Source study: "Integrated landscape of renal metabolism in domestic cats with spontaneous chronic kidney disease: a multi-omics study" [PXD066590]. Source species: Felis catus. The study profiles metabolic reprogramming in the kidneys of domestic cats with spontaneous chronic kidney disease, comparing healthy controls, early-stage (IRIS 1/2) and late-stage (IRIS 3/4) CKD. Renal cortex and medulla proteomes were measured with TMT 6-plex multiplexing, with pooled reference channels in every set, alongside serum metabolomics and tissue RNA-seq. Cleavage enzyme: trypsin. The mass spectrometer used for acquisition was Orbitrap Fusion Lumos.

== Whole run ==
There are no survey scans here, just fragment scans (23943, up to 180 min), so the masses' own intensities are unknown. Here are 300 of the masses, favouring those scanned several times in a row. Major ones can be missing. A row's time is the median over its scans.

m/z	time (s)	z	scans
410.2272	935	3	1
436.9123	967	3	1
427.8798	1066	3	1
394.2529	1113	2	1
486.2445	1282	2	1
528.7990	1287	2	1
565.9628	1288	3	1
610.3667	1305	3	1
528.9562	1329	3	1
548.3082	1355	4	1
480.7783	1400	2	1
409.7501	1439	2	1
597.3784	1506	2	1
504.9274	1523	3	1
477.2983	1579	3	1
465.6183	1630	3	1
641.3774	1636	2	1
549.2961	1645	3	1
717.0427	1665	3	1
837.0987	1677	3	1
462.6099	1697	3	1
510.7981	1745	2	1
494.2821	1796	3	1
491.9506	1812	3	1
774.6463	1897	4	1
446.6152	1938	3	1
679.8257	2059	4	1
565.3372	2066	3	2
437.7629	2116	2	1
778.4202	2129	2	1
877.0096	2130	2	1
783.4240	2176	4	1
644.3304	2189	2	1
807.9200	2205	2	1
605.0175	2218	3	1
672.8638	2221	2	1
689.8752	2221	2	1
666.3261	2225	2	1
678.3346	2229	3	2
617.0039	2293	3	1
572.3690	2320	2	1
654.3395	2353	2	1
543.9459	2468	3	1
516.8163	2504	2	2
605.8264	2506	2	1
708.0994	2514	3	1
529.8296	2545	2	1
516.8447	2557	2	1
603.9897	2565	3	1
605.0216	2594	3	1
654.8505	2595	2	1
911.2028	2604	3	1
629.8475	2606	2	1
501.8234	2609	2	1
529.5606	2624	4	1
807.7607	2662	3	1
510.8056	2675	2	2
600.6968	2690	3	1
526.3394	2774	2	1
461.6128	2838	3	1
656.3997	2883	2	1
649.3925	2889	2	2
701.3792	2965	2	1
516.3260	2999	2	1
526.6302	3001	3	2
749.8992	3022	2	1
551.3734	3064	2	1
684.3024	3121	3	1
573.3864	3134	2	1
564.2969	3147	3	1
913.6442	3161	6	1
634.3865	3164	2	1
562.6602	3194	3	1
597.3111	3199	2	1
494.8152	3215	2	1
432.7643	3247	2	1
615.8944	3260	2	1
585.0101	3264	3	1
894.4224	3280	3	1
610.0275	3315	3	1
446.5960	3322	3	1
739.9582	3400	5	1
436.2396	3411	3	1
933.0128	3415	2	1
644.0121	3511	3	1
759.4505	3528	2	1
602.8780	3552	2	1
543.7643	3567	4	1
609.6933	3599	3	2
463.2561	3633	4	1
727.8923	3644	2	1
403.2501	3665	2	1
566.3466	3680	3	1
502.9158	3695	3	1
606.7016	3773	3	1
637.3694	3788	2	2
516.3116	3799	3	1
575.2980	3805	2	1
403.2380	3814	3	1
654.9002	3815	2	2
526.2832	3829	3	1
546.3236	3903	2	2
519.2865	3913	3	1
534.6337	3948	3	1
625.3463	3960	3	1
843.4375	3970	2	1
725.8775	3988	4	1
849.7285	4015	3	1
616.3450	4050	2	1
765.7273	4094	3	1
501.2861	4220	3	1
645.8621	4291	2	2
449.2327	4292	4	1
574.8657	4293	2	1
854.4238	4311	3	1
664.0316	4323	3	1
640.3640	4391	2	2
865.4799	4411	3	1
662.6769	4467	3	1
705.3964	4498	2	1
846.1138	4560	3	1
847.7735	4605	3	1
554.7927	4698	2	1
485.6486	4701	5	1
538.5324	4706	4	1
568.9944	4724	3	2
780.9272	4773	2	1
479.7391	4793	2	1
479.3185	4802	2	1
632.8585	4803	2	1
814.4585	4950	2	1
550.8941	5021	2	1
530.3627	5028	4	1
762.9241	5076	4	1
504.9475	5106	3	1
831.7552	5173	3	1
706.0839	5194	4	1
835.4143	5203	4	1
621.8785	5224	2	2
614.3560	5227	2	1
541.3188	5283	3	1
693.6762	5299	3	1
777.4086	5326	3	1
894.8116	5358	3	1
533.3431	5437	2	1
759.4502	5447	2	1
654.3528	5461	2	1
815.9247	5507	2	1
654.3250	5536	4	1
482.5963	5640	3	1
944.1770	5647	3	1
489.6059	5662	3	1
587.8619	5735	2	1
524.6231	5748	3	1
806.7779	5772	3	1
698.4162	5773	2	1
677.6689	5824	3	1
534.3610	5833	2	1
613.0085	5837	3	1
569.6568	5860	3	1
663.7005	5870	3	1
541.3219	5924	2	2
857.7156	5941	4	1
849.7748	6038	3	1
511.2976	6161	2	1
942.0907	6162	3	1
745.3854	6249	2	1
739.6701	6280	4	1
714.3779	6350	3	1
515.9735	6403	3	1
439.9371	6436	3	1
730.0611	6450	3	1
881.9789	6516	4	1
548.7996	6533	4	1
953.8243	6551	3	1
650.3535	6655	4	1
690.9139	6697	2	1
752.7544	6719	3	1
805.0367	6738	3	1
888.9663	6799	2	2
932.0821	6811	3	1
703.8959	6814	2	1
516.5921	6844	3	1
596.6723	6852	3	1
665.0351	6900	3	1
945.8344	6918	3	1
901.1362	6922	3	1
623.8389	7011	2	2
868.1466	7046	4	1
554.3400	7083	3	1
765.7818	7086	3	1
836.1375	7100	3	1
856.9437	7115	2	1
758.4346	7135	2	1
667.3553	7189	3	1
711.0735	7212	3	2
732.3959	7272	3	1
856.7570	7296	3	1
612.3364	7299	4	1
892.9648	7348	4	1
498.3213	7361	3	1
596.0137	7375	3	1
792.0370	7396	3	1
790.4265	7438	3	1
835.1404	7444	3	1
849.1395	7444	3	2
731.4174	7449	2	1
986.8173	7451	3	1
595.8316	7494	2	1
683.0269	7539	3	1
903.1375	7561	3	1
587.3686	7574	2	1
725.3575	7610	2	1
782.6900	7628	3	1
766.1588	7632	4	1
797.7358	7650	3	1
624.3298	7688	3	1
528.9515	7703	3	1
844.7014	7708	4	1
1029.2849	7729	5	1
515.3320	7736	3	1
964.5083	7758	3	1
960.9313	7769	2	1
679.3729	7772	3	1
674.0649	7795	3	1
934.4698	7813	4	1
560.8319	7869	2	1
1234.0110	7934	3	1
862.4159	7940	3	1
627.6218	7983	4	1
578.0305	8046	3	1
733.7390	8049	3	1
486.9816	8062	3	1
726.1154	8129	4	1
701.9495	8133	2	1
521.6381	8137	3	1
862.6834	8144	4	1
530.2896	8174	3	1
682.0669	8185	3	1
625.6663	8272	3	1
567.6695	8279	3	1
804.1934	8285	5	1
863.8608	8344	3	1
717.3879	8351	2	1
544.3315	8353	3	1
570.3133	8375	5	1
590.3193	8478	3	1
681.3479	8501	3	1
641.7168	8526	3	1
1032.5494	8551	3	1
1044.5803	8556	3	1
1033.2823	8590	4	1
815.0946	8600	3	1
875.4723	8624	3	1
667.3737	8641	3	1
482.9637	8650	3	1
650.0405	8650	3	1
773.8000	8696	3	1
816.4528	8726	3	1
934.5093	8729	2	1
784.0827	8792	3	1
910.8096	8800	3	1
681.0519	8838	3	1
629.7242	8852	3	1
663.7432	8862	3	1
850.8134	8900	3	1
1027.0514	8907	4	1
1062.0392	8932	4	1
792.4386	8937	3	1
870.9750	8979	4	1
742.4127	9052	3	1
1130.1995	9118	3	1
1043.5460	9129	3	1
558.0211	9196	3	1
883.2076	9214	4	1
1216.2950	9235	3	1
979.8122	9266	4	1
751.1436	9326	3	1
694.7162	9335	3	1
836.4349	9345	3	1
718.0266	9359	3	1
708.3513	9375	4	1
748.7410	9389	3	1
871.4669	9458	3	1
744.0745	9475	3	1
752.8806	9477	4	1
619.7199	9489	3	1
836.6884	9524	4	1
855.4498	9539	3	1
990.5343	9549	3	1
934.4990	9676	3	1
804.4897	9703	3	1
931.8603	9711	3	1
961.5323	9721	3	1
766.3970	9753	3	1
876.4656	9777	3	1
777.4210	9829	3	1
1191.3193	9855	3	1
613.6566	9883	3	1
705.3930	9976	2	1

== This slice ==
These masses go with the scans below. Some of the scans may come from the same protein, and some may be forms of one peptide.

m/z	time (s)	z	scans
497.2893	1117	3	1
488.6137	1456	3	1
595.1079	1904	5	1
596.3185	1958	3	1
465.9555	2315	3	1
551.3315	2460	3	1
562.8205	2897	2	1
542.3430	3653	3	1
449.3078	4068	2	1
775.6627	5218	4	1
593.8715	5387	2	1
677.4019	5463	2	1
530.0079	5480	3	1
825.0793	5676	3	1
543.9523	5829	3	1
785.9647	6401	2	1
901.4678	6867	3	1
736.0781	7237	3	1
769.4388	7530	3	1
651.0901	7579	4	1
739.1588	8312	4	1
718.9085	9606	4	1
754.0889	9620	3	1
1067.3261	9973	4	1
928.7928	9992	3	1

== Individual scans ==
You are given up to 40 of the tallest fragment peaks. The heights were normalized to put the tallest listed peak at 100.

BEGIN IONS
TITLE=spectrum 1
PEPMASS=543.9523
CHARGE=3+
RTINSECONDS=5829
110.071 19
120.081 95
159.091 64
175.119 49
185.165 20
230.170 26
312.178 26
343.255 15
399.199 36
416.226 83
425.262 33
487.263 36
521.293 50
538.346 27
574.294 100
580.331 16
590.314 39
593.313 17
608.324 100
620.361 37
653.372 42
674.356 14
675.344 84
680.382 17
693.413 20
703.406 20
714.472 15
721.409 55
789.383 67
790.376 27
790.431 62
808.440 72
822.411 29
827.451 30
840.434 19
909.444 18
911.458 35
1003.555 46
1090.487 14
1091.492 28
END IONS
Best hit: [+229.1629]-GFSSLSFTSAPGSR - very high
Source protein: Keratin, type II cytoskeletal 8 (KRT8, A0ABI8AMH6) (or a close relative)
Ion assignments: 175.119: y1 +R, 416.226: y4 +PGS, 487.263: y5 +A, 574.294: y6 +S, 675.344: y7 +T, 822.411: y8 +F, 909.444: y9 +S, 521.293: b3 +[+229.1629]-GFS, 608.324: b4 +S, 721.409: b5 +L, 808.440: b6 +S, 399.199: y4-NH3, 590.314: b4-H2O, 790.431: b6-H2O, 580.331: a4, 693.413: a5, 120.081: imm(F), 230.170: intact tag
Likely co-fragmented peptide: [+229.1629]-ISDEDWDIIHR, charge 3, m/z 543.28; its peaks: 312.178: y2, 425.262: y3, 538.346: y4, 653.372: y5, 674.356: b4, 789.383: b5, 1090.487: b7

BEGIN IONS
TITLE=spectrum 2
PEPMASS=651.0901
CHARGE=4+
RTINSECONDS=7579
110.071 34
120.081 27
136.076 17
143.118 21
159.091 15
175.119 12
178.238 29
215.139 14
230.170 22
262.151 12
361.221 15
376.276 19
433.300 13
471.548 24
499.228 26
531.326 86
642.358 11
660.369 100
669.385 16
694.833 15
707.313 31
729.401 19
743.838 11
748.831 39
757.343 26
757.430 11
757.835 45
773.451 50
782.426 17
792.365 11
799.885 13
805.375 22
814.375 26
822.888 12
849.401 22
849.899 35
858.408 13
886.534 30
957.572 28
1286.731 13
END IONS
Best hit: QGAAGGGGHVGLSHEDTLALLEGLVSR - very high
Source protein: SUN domain-containing protein (SUN2, A0ABI7YQ98)
Ion assignments: 175.119: y1 +R, 262.151: y2 +S, 361.221: y3 +V, 531.326: y5 +GL, 660.369: y6 +E, 773.451: y7 +L, 886.534: y8 +L, 957.572: y9 +A, 1286.731: y12 +DTL, 499.228: b7, 792.365: b10 +GHV, 849.401: b11 +G, 822.888: b18++, 858.408: b19++ +A, 642.358: y6-H2O, 707.313: b16-NH3++, 757.343: b17-H2O++, 757.835: b17-NH3++, 814.375: b18-NH3++, 849.899: b19-NH3++, 215.139: int. TL, 110.071: imm(H)

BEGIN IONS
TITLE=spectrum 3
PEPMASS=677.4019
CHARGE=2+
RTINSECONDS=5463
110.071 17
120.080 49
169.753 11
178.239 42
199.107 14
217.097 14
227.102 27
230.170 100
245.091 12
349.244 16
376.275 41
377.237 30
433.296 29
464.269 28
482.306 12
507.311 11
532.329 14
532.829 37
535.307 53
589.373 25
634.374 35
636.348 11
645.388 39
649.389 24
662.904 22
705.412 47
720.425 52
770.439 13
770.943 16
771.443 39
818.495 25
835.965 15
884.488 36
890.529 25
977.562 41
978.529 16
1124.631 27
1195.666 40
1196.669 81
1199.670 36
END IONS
Best hit: [+229.1629]-FSAVALC[+57.0215]K[+229.1629] - very high
Source protein: Ubiquitin carboxyl-terminal hydrolase (UCHL1, A0ABI7ZPN9)
Ion assignments: 376.275: y1 +K[+229.1629], 649.389: y3 +LC[+57.0215], 720.425: y4 +A, 890.529: y6 +AV, 977.562: y7 +S, 377.237: b1 +[+229.1629]-F, 464.269: b2 +S, 535.307: b3 +A, 634.374: b4 +V, 705.412: b5 +A, 818.495: b6 +L, 978.529: b7 +C[+57.0215], 349.244: a1, 507.311: a3, 120.080: imm(F), 230.170: intact tag

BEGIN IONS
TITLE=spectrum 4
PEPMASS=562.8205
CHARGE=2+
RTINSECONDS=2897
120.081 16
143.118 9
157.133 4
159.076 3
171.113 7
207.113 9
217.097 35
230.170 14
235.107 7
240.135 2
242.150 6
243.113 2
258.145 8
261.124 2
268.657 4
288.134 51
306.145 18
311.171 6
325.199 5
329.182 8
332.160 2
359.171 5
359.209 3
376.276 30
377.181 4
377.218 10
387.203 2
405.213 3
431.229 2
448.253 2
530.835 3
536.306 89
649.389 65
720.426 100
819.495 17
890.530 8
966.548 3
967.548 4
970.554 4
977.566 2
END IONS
Compared with scan 3, this peptide measures about 229.16 Da lighter. Shared peaks include scan 3's y1, y3, y4, y6 and y7. Shifted by that mass: that scan's b2 to 235.107, b3 to 306.145, b4 to 405.213.
Best hit: FSAVALC[+57.0215]K[+229.1629] - very high
Source protein: Ubiquitin carboxyl-terminal hydrolase (UCHL1, A0ABI7ZPN9)
Ion assignments: 376.276: y1 +K[+229.1629], 536.306: y2 +C[+57.0215], 649.389: y3 +L, 720.426: y4 +A, 819.495: y5 +V, 890.530: y6 +A, 977.566: y7 +S, 235.107: b2 +FS, 306.145: b3 +A, 405.213: b4 +V, 217.097: b2-H2O, 288.134: b3-H2O, 387.203: b4-H2O, 207.113: a2, 377.218: a4, 143.118: int. AV-CO, 159.076: int. SA, 171.113: int. AV, 240.135: int. SAV-H2O, 242.150: int. AVA, 258.145: int. SAV, 329.182: int. SAVA, 120.081: imm(F), 230.170: intact tag

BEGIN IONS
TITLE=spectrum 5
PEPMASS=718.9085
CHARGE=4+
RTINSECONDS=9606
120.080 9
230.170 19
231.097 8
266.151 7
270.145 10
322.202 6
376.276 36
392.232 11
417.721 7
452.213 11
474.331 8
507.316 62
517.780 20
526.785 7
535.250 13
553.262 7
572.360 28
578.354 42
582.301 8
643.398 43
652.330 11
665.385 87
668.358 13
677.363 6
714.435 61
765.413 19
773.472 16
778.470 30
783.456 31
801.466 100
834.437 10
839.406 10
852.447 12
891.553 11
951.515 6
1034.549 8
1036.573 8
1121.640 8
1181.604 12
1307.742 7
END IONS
Best hit: [+229.1629]-LGTAAASPPAGETVISVTELISAMK[+229.1629] - very high
Source protein: Mitochondrial proton/calcium exchanger protein (LETM1, A0ABI7YK53)
Ion assignments: 376.276: y1 +K[+229.1629], 507.316: y2 +M, 578.354: y3 +A, 665.385: y4 +S, 778.470: y5 +I, 891.553: y6 +L, 1121.640: y8 +TE, 1307.742: y10 +SV, 1036.573: y18++, 572.360: b4, 643.398: b5 +A, 714.435: b6 +A, 801.466: b7 +S, 783.456: b7-H2O, 773.472: a7, 231.097: int. ET, 266.151: int. PPA, 452.213: int. PPAGE, 553.262: int. PPAGET, 230.170: intact tag

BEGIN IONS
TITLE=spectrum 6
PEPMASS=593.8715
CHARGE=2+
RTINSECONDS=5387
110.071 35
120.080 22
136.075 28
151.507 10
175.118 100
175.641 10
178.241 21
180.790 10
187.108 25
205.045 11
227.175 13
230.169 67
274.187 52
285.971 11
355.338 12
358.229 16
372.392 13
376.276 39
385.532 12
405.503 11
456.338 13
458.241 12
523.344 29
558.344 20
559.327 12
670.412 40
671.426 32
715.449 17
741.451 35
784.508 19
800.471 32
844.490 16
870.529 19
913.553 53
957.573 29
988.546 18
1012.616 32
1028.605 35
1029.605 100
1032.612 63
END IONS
Best hit: K[+229.1629]IEAEIVR - low
Source protein: sphinganine-1-phosphate aldolase (SGPL1, A0ABI7XME8), if the peptide is right
Ion assignments: 175.118: y1 +R, 274.187: y2 +V, 671.426: b4, 800.471: b5 +E, 913.553: b6 +I, 1012.616: b7 +V, 230.169: intact tag

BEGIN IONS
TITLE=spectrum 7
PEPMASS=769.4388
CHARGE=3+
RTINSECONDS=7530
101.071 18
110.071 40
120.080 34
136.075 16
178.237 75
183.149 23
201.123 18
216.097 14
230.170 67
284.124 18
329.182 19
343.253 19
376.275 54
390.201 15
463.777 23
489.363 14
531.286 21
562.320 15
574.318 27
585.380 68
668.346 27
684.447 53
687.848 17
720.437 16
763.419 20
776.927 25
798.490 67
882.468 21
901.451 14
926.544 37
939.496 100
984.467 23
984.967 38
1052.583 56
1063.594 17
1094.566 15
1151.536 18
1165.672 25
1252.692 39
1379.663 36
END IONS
Best hit: [+229.1629]-LLEVNQQSLLGLTHGEAVR - very high
Source protein: PDZ domain-containing protein (SCRIB, A0ABI7VWH2)
Ion assignments: 531.286: y5, 668.346: y6 +H, 882.468: y8 +LT, 939.496: y9 +G, 1052.583: y10 +L, 1165.672: y11 +L, 1252.692: y12 +S, 343.253: b1 +[+229.1629]-L, 585.380: b3 +LE, 684.447: b4 +V, 798.490: b5 +N, 926.544: b6 +Q, 201.123: int. SL, 216.097: int. QS, 329.182: int. QSL, 101.071: imm(Q), 110.071: imm(H), 230.170: intact tag

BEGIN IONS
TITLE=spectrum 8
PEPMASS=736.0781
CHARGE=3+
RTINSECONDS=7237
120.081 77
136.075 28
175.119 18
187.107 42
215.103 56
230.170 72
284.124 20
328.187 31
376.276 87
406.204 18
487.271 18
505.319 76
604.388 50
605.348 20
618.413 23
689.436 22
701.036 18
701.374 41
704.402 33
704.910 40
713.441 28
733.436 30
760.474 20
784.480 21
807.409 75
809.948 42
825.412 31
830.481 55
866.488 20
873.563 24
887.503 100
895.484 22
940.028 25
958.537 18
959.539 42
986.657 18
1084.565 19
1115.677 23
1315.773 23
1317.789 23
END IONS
Best hit: DVLFLK[+229.1629]DC[+57.0215]VGPEVEK[+229.1629] - very high
Source protein: Phosphoglycerate kinase (PGK1, A0ABI7VS79)
Ion assignments: 376.276: y1 +K[+229.1629], 505.319: y2 +E, 604.388: y3 +V, 733.436: y4 +E, 830.481: y5 +P, 887.503: y6 +G, 809.948: y10++, 866.488: y11++ +L, 940.028: y12++ +F, 215.103: b2 +DV, 328.187: b3 +L, 187.107: a2, 284.124: int. GPE, 120.081: imm(F), 230.170: intact tag

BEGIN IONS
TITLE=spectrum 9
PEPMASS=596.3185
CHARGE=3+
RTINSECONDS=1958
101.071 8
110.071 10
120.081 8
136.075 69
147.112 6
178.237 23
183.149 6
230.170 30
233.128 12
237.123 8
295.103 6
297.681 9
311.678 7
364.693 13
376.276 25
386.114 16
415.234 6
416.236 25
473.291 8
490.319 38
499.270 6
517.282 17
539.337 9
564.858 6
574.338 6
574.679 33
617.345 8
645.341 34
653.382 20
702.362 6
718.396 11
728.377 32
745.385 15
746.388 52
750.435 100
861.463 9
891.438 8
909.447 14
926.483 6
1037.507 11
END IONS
Best hit: [+229.1629]-ADTQTYQPYNK[+229.1629] - very high
Source protein: Enhancer of rudimentary homolog (ERH, A0ABI7XQ66)
Ion assignments: 376.276: y1 +K[+229.1629], 490.319: y2 +N, 653.382: y3 +Y, 750.435: y4 +P, 416.236: b2 +[+229.1629]-AD, 517.282: b3 +T, 645.341: b4 +Q, 746.388: b5 +T, 909.447: b6 +Y, 1037.507: b7 +Q, 473.291: y2-NH3, 861.463: y5-NH3, 499.270: b3-H2O, 728.377: b5-H2O, 891.438: b6-H2O, 617.345: a4, 718.396: a5, 101.071: imm(Q), 136.075: imm(Y), 230.170: intact tag

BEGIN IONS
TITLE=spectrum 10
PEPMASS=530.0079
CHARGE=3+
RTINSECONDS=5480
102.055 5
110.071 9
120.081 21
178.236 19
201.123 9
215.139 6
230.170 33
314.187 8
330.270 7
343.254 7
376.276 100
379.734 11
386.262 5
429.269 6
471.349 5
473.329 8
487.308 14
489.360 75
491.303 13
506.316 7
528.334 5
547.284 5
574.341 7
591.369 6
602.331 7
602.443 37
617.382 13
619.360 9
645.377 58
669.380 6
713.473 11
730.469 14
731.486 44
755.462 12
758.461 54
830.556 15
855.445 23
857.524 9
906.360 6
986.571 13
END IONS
Best hit: SLK[+229.1629]EAEVLLK[+229.1629] - low or SLK[+229.1629]EAVELLK[+229.1629] - low
These differ by one swap of neighbours.
Source protein: SH3 domain-containing protein (EVPL, A0ABI8AH94), if the peptide is right
Ion assignments (top candidate): 376.276: y1 +K[+229.1629], 489.360: y2 +L, 602.443: y3 +L, 830.556: y5 +EV, 201.123: b2 +SL, 758.461: b5 +K[+229.1629]EA, 379.734: b5++, 986.571: b7 +EV, 471.349: y2-H2O, 730.469: a5, 487.308: int. K[+229.1629]E, 102.055: imm(E), 230.170: intact tag

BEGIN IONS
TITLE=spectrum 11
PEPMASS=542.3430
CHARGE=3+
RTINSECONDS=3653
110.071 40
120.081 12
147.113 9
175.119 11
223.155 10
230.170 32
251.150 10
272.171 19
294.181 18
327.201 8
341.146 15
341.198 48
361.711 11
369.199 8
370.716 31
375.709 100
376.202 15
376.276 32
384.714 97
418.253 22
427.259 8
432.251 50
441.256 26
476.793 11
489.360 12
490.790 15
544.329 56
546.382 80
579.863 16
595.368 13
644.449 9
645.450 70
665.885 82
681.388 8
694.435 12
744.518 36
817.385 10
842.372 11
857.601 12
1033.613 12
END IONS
Best hit: [+229.1629]-SINHSLVVGLK[+229.1629] - very high
Source protein: Protein-glutamine gamma-glutamyltransferase 2 (TGM2, A0ABI7XZM1)
Ion assignments: 376.276: y1 +K[+229.1629], 489.360: y2 +L, 546.382: y3 +G, 645.450: y4 +V, 744.518: y5 +V, 857.601: y6 +L, 544.329: b3 +[+229.1629]-SIN, 681.388: b4 +H, 341.198: b4++, 384.714: b5++ +S, 441.256: b6++ +L, 490.790: b7++ +V, 375.709: b5-H2O++, 376.202: b5-NH3++, 432.251: b6-H2O++, 110.071: imm(H), 230.170: intact tag

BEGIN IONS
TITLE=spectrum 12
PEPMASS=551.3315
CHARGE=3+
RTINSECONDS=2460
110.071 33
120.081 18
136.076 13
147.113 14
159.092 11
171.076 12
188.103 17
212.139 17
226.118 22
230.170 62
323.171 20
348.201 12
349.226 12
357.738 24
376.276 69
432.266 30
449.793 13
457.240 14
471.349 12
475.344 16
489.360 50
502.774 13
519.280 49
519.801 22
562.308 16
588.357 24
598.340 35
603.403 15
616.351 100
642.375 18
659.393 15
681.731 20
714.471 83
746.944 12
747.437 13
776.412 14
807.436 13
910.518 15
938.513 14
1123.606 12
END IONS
Best hit: [+229.1629]-TTPSPPQPQIK[+229.1629] - very high
Source protein: Cordon-bleu ubiquitin-like domain-containing protein (COBLL1, A0ABI7ZJ39)
Ion assignments: 376.276: y1 +K[+229.1629], 489.360: y2 +I, 714.471: y4 +PQ, 357.738: y4++, 432.266: b2 +[+229.1629]-TT, 616.351: b4 +PS, 938.513: b7 +PPQ, 471.349: y2-H2O, 349.226: y4-NH3++, 598.340: b4-H2O, 588.357: a4, 910.518: a7, 226.118: int. PQ, 323.171: int. PPQ, 230.170: intact tag

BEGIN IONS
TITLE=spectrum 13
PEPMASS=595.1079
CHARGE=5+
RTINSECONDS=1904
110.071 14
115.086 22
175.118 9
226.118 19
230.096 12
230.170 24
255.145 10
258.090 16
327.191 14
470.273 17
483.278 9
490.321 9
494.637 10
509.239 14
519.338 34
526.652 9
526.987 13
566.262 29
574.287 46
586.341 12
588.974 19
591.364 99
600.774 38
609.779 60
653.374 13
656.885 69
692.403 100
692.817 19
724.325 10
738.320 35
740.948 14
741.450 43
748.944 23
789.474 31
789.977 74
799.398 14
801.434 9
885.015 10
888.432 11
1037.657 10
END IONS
Best hit: TEHQVHGVENSPC[+57.0215]IAMGSPLK[+229.1629]PTPR - high
Source protein: Cordon-bleu ubiquitin-like domain-containing protein (COBLL1, A0ABI7ZJ39)
Ion assignments: 175.118: y1 +R, 470.273: y4 +PTP, 519.338: y7++ +PLK[+229.1629], 591.364: y9++ +GS, 656.885: y10++ +M, 692.403: y11++ +A, 748.944: y12++ +I, 888.432: b8, 509.239: b9++ +E, 566.262: b10++ +N, 609.779: b11++ +S, 738.320: b13++ +PC[+57.0215], 255.145: y2-NH3, 600.774: b11-H2O++, 230.096: int. PC[+57.0215]-CO, 258.090: int. PC[+57.0215], 110.071: imm(H), 230.170: intact tag

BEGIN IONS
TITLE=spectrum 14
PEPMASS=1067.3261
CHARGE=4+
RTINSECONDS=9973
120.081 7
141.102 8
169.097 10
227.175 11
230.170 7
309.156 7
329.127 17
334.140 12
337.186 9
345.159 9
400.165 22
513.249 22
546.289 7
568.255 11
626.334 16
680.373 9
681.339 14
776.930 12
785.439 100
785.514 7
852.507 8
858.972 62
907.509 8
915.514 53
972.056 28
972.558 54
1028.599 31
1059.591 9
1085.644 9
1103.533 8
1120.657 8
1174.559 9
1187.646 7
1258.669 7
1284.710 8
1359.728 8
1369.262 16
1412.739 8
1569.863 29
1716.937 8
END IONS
Best hit: FADVLGLEEEALGSVPAPAC[+57.0215]ALLLLFPLTAQHENFRK[+229.1629] - high
Source protein: Ubiquitin carboxyl-terminal hydrolase (UCHL1, A0ABI7ZPN9)
Ion assignments: 1059.591: y6, 1187.646: y7 +Q, 1258.669: y8 +A, 1359.728: y9 +T, 680.373: y9++, 1569.863: y11 +PL, 785.439: y11++, 1716.937: y12 +F, 858.972: y12++, 915.514: y13++ +L, 972.056: y14++ +L, 1028.599: y15++ +L, 1120.657: y17++ +AL, 1284.710: y20++ +PAC[+57.0215], 334.140: b3 +FAD, 546.289: b5 +VL, 1103.533: b10, 1174.559: b11 +A, 776.930: y11-NH3++, 141.102: int. PA-CO, 169.097: int. PA, 227.175: int. LL, 329.127: int. PAC[+57.0215], 337.186: int. PAPA, 345.159: int. C[+57.0215]AL, 400.165: int. APAC[+57.0215], 513.249: int. PAC[+57.0215]AL, 568.255: int. PAPAC[+57.0215]A, 626.334: int. PAC[+57.0215]ALL, 120.081: imm(F), 230.170: intact tag, 972.558: y14++ isotope

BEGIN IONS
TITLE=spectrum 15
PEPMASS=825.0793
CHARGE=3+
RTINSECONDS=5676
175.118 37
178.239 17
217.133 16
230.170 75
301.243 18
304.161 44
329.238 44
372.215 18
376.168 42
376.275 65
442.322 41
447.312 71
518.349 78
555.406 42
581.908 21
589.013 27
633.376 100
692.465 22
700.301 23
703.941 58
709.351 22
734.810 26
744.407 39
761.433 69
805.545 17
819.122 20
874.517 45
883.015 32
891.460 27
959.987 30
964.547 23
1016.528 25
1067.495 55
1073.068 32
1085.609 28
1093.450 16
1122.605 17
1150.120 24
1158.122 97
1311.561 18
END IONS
Best hit: MPFPVNHGTSSEDSLLQDAAK[+229.1629] - high
Source protein: Ubiquitin carboxyl-terminal hydrolase (UCHL1, A0ABI7ZPN9)
Ion assignments: 376.275: y1 +K[+229.1629], 447.312: y2 +A, 518.349: y3 +A, 633.376: y4 +D, 761.433: y5 +Q, 874.517: y6 +L, 376.168: b3 +MPF, 700.301: b13++, 744.407: y5-NH3, 372.215: y5-H2O++, 734.810: b14-H2O++, 230.170: intact tag

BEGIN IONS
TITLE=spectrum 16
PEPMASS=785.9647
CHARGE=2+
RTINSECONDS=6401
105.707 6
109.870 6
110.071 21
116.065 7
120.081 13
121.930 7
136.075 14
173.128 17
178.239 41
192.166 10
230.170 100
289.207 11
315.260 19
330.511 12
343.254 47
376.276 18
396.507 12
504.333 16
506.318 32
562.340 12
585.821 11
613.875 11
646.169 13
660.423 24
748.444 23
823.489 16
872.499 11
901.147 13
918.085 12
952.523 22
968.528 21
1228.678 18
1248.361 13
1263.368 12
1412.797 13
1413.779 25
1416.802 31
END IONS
Best hit: [+229.1629]-LYIEYGVQK[+229.1629] - very high
Source protein: Interleukin 1 receptor accessory protein (IL1RAP, A0ABI7YTU3)
Ion assignments: 376.276: y1 +K[+229.1629], 504.333: y2 +Q, 660.423: y4 +GV, 823.489: y5 +Y, 952.523: y6 +E, 1228.678: y8 +YI, 343.254: b1 +[+229.1629]-L, 506.318: b2 +Y, 748.444: b4 +IE, 968.528: b6 +YG, 315.260: a1, 136.075: imm(Y), 230.170: intact tag

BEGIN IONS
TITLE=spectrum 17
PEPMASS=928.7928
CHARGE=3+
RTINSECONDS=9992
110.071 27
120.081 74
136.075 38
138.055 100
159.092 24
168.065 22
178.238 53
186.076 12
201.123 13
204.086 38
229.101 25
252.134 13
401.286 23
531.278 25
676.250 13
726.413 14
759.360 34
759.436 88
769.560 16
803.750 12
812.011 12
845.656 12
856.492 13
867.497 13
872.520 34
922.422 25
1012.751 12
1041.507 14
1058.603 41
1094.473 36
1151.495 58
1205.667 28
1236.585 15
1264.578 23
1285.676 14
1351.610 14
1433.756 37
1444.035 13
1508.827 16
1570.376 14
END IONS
Best hit: [+229.1629]-WDNNYGDGISPMFWIGSVDILR - very high
Source protein: Protein-glutamine gamma-glutamyltransferase 2 (TGM2, A0ABI7XZM1)
Ion assignments: 401.286: y3 +ILR, 759.436: y7, 872.520: y8 +I, 1058.603: y9 +W, 1205.667: y10 +F, 1433.756: y12 +PM, 531.278: b2 +[+229.1629]-WD, 759.360: b4 +NN, 922.422: b5 +Y, 1094.473: b7 +GD, 1151.495: b8 +G, 1264.578: b9 +I, 1351.610: b10 +S, 1236.585: a9, 201.123: int. IS, 229.101: int. PM, 120.081: imm(F), 136.075: imm(Y), 159.092: imm(W)

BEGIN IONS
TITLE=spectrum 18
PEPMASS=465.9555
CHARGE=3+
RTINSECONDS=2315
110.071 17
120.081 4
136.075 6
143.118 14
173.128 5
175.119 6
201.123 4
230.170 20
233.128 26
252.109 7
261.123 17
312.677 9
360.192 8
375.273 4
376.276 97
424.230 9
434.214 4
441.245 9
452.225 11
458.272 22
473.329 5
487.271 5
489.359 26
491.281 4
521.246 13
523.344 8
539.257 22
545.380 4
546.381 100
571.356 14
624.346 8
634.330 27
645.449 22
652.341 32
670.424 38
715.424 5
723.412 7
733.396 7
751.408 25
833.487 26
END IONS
Relative to scan 11, this peptide measures about 229.16 Da lighter. The peaks in common include scan 11's y1, y2, y3 and y4. Shifted by that mass: that scan's b4 to 452.225.
Best hit: SINHSLVVGLK[+229.1629] - very high
Source protein: Protein-glutamine gamma-glutamyltransferase 2 (TGM2, A0ABI7XZM1)
Ion assignments: 376.276: y1 +K[+229.1629], 489.359: y2 +L, 546.381: y3 +G, 645.449: y4 +V, 201.123: b2 +SI, 452.225: b4 +NH, 539.257: b5 +S, 652.341: b6 +L, 751.408: b7 +V, 434.214: b4-H2O, 521.246: b5-H2O, 261.123: b5-H2O++, 634.330: b6-H2O, 733.396: b7-H2O, 173.128: a2, 424.230: a4, 624.346: a6, 723.412: a7, 252.109: int. NH, 110.071: imm(H), 230.170: intact tag

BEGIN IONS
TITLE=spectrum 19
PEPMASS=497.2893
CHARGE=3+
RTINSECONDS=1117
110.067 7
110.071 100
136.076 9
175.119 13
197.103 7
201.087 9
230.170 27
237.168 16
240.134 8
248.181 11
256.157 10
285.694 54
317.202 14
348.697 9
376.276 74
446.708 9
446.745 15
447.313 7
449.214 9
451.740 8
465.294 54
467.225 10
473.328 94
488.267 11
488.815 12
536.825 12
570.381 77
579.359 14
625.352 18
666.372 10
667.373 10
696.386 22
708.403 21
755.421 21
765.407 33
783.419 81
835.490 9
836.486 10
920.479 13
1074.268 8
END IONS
Best hit: [+229.1629]-SPPNASHPPK[+229.1629] - very high
Source protein: RCSD domain containing 1 (RCSD1, A0ABI7WGC5)
Ion assignments: 376.276: y1 +K[+229.1629], 473.328: y2 +P, 237.168: y2++, 570.381: y3 +P, 285.694: y3++, 317.202: b1 +[+229.1629]-S, 625.352: b4 +PPN, 696.386: b5 +A, 783.419: b6 +S, 920.479: b7 +H, 765.407: b6-H2O, 451.740: b7-H2O++, 755.421: a6, 467.225: int. PPNAS, 110.071: imm(H), 230.170: intact tag

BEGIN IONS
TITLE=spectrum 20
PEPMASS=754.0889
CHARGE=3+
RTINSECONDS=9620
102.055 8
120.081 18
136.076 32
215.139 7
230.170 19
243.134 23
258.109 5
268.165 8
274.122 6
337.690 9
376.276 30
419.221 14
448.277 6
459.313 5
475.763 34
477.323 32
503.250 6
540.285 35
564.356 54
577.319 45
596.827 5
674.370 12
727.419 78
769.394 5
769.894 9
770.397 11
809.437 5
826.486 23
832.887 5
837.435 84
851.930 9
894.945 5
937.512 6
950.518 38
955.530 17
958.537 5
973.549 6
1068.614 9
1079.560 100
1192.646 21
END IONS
Best hit: [+229.1629]-AFEPYLEILEVYSTK[+229.1629] - very high
Source protein: sphinganine-1-phosphate aldolase (SGPL1, A0ABI7XME8)
Ion assignments: 376.276: y1 +K[+229.1629], 477.323: y2 +T, 564.356: y3 +S, 727.419: y4 +Y, 826.486: y5 +V, 955.530: y6 +E, 1068.614: y7 +L, 448.277: b2 +[+229.1629]-AF, 577.319: b3 +E, 674.370: b4 +P, 837.435: b5 +Y, 950.518: b6 +L, 1079.560: b7 +E, 1192.646: b8 +I, 459.313: y2-H2O, 937.512: y6-H2O, 809.437: a5, 215.139: int. LE-CO, 243.134: int. LE, 503.250: int. EPYL, 102.055: imm(E), 120.081: imm(F), 136.076: imm(Y), 230.170: intact tag

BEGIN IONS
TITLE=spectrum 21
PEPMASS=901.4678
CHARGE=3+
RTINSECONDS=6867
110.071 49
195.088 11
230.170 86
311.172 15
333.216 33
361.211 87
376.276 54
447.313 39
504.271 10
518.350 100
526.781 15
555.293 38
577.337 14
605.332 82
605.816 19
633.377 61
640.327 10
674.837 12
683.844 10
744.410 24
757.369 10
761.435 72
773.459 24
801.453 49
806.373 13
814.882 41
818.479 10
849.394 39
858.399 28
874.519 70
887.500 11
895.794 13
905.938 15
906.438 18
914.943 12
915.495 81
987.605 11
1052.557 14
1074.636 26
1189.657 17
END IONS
Compared with scan 15, this peptide measures about 229.17 Da heavier. Recurring here: scan 15's y1, y2, y3, y4, y5 and y6. Shifted by that mass, divided by the ion's charge: that scan's b3 to 605.332, b13++ to 814.882.
Best hit: [+229.1629]-MPFPVNHGTSSEDSLLQDAAK[+229.1629] - very high
Source protein: Ubiquitin carboxyl-terminal hydrolase (UCHL1, A0ABI7ZPN9)
Ion assignments: 376.276: y1 +K[+229.1629], 447.313: y2 +A, 518.350: y3 +A, 633.377: y4 +D, 761.435: y5 +Q, 874.519: y6 +L, 987.605: y7 +L, 1074.636: y8 +S, 1189.657: y9 +D, 361.211: b1 +[+229.1629]-M, 605.332: b3 +PF, 801.453: b5 +PV, 915.495: b6 +N, 1052.557: b7 +H, 526.781: b7++, 555.293: b8++ +G, 605.816: b9++ +T, 757.369: b12++ +SSE, 814.882: b13++ +D, 858.399: b14++ +S, 914.943: b15++ +L, 744.410: y5-NH3, 640.327: b10-H2O++, 683.844: b11-H2O++, 806.373: b13-NH3++, 849.394: b14-H2O++, 905.938: b15-H2O++, 333.216: a1, 577.337: a3, 773.459: a5, 887.500: a6, 895.794: precursor-NH3+++, 195.088: int. HG, 311.172: int. PVN, 110.071: imm(H), 230.170: intact tag, 906.438: b15-H2O++ isotope

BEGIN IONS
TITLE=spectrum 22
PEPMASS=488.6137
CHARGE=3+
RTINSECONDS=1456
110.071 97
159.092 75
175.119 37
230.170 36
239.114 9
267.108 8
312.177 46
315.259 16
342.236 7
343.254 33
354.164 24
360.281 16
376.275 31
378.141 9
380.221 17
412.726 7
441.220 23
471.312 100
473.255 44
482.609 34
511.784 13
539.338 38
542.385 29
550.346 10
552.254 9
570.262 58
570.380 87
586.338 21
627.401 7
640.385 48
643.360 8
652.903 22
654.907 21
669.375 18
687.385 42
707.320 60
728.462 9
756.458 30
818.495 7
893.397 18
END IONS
Best hit: [+229.1629]-QDITHTYK[+229.1629] - very high
Source protein: Protein-glutamine gamma-glutamyltransferase 2 (TGM2, A0ABI7XZM1)
Ion assignments: 376.275: y1 +K[+229.1629], 539.338: y2 +Y, 640.385: y3 +T, 473.255: b2 +[+229.1629]-QD, 586.338: b3 +I, 687.385: b4 +T, 412.726: b5++ +H, 380.221: y4-H2O++, 669.375: b4-H2O, 482.609: precursor-H2O+++, 110.071: imm(H), 230.170: intact tag

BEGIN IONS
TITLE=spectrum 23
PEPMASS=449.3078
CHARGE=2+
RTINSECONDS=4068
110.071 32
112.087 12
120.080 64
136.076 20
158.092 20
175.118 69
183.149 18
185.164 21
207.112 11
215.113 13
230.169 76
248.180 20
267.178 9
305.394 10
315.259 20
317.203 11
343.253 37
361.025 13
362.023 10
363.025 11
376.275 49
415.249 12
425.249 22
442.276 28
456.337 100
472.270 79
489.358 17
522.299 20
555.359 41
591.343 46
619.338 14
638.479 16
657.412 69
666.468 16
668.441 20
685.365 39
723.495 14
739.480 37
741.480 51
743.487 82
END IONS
Best hit: no confident match

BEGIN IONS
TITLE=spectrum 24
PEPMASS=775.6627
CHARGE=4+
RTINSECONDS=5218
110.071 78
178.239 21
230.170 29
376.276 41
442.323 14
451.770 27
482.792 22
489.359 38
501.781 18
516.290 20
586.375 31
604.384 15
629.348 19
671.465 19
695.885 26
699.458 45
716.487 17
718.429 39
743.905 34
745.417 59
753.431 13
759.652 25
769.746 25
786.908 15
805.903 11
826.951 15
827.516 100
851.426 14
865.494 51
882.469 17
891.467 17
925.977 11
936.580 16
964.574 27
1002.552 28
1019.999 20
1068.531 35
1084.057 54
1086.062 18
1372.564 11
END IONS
Best hit: [+229.1629]-LVSGLQHPGSAGGVYESTQHFNDIK[+229.1629] - very high
Source protein: L-type lectin-like domain-containing protein (LMAN1, A0ABI7XWC2)
Ion assignments: 376.276: y1 +K[+229.1629], 489.359: y2 +I, 604.384: y3 +D, 718.429: y4 +N, 865.494: y5 +F, 1002.552: y6 +H, 501.781: y6++, 805.903: y11++, 1019.999: y17++, 1068.531: y18++ +P, 442.323: b2 +[+229.1629]-LV, 586.375: b4 +SG, 699.458: b5 +L, 827.516: b6 +Q, 964.574: b7 +H, 482.792: b7++, 695.885: b13++, 745.417: b14++ +V, 826.951: b15++ +Y, 891.467: b16++ +E, 882.469: b16-H2O++, 925.977: b17-H2O++, 671.465: a5, 936.580: a7, 110.071: imm(H), 230.170: intact tag

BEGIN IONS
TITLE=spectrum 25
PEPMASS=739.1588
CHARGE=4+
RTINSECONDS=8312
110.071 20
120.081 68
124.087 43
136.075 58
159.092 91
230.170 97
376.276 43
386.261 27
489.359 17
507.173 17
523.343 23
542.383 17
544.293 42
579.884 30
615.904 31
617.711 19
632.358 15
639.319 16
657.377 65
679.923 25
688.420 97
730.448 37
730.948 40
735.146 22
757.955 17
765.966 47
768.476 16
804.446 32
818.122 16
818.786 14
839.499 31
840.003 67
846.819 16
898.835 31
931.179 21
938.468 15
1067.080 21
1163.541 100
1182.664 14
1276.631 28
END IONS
Best hit: [+229.1629]-AQDIFEDDIFATEAIK[+229.1629]PSQK[+229.1629] - very high
Source protein: FAM21/CAPZIP domain-containing protein (LOC101096765, A0ABI7WTT3)
Ion assignments: 376.276: y1 +K[+229.1629], 688.420: y4 +PSQ, 523.343: y5++ +K[+229.1629], 579.884: y6++ +I, 679.923: y8++ +EA, 730.448: y9++ +T, 765.966: y10++ +A, 839.499: y11++ +F, 544.293: b3 +[+229.1629]-AQD, 657.377: b4 +I, 804.446: b5 +F, 1163.541: b8 +EDD, 1276.631: b9 +I, 1067.080: y15-NH3++, 507.173: int. FEDD, 542.383: int. AIK[+229.1629], 120.081: imm(F), 230.170: intact tag, 730.948: y9++ isotope

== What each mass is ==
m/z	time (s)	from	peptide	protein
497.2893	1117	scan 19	[+229.1629]-SPPNASHPPK[+229.1629]	RCSD1
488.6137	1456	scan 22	[+229.1629]-QDITHTYK[+229.1629]	TGM2
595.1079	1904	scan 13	TEHQVHGVENSPC[+57.0215]IAMGSPLK[+229.1629]PTPR	COBLL1
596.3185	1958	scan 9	[+229.1629]-ADTQTYQPYNK[+229.1629]	ERH
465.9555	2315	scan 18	SINHSLVVGLK[+229.1629]	TGM2
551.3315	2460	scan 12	[+229.1629]-TTPSPPQPQIK[+229.1629]	COBLL1
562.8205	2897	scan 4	FSAVALC[+57.0215]K[+229.1629]	UCHL1
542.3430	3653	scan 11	[+229.1629]-SINHSLVVGLK[+229.1629]	TGM2
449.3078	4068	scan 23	unknown	-
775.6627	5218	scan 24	[+229.1629]-LVSGLQHPGSAGGVYESTQHFNDIK[+229.1629]	LMAN1
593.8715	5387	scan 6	K[+229.1629]IEAEIVR (only a guess)	SGPL1, if the peptide is right
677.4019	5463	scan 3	[+229.1629]-FSAVALC[+57.0215]K[+229.1629]	UCHL1
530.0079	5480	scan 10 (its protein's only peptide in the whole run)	SLK[+229.1629]EAEVLLK[+229.1629] (uncertain)	EVPL, if the peptide is right (rests on one peptide)
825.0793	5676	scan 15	MPFPVNHGTSSEDSLLQDAAK[+229.1629]	UCHL1
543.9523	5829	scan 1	[+229.1629]-GFSSLSFTSAPGSR	KRT8 (or a close relative)
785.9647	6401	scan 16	[+229.1629]-LYIEYGVQK[+229.1629]	IL1RAP
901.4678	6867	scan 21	[+229.1629]-MPFPVNHGTSSEDSLLQDAAK[+229.1629]	UCHL1
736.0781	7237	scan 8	DVLFLK[+229.1629]DC[+57.0215]VGPEVEK[+229.1629]	PGK1
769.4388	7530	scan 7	[+229.1629]-LLEVNQQSLLGLTHGEAVR	SCRIB
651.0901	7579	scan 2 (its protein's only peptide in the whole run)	QGAAGGGGHVGLSHEDTLALLEGLVSR	SUN2 (rests on one peptide)
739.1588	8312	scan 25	[+229.1629]-AQDIFEDDIFATEAIK[+229.1629]PSQK[+229.1629]	FAM21/CAPZIP domain-containing protein (A0ABI7WTT3)
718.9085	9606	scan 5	[+229.1629]-LGTAAASPPAGETVISVTELISAMK[+229.1629]	LETM1
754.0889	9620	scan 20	[+229.1629]-AFEPYLEILEVYSTK[+229.1629]	SGPL1
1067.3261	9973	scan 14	FADVLGLEEEALGSVPAPAC[+57.0215]ALLLLFPLTAQHENFRK[+229.1629]	UCHL1
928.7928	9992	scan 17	[+229.1629]-WDNNYGDGISPMFWIGSVDILR	TGM2

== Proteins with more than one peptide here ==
- Scans 3, 4, 14, 15 and 21: 3 peptides of Ubiquitin carboxyl-terminal hydrolase (UCHL1, A0ABI7ZPN9). These scans cover residues 152-188, 303-323 and 338-345 of its 347 residues.
- Scans 11, 17, 18 and 22: 3 peptides of Protein-glutamine gamma-glutamyltransferase 2 (TGM2, A0ABI7XZM1). These scans cover residues 344-365, 518-528 and 540-547 of its 790 residues.
- Scans 12 and 13: 2 peptides of Cordon-bleu ubiquitin-like domain-containing protein (COBLL1, A0ABI7ZJ39). These scans cover residues 873-897 and 991-1001 of its 1197 residues.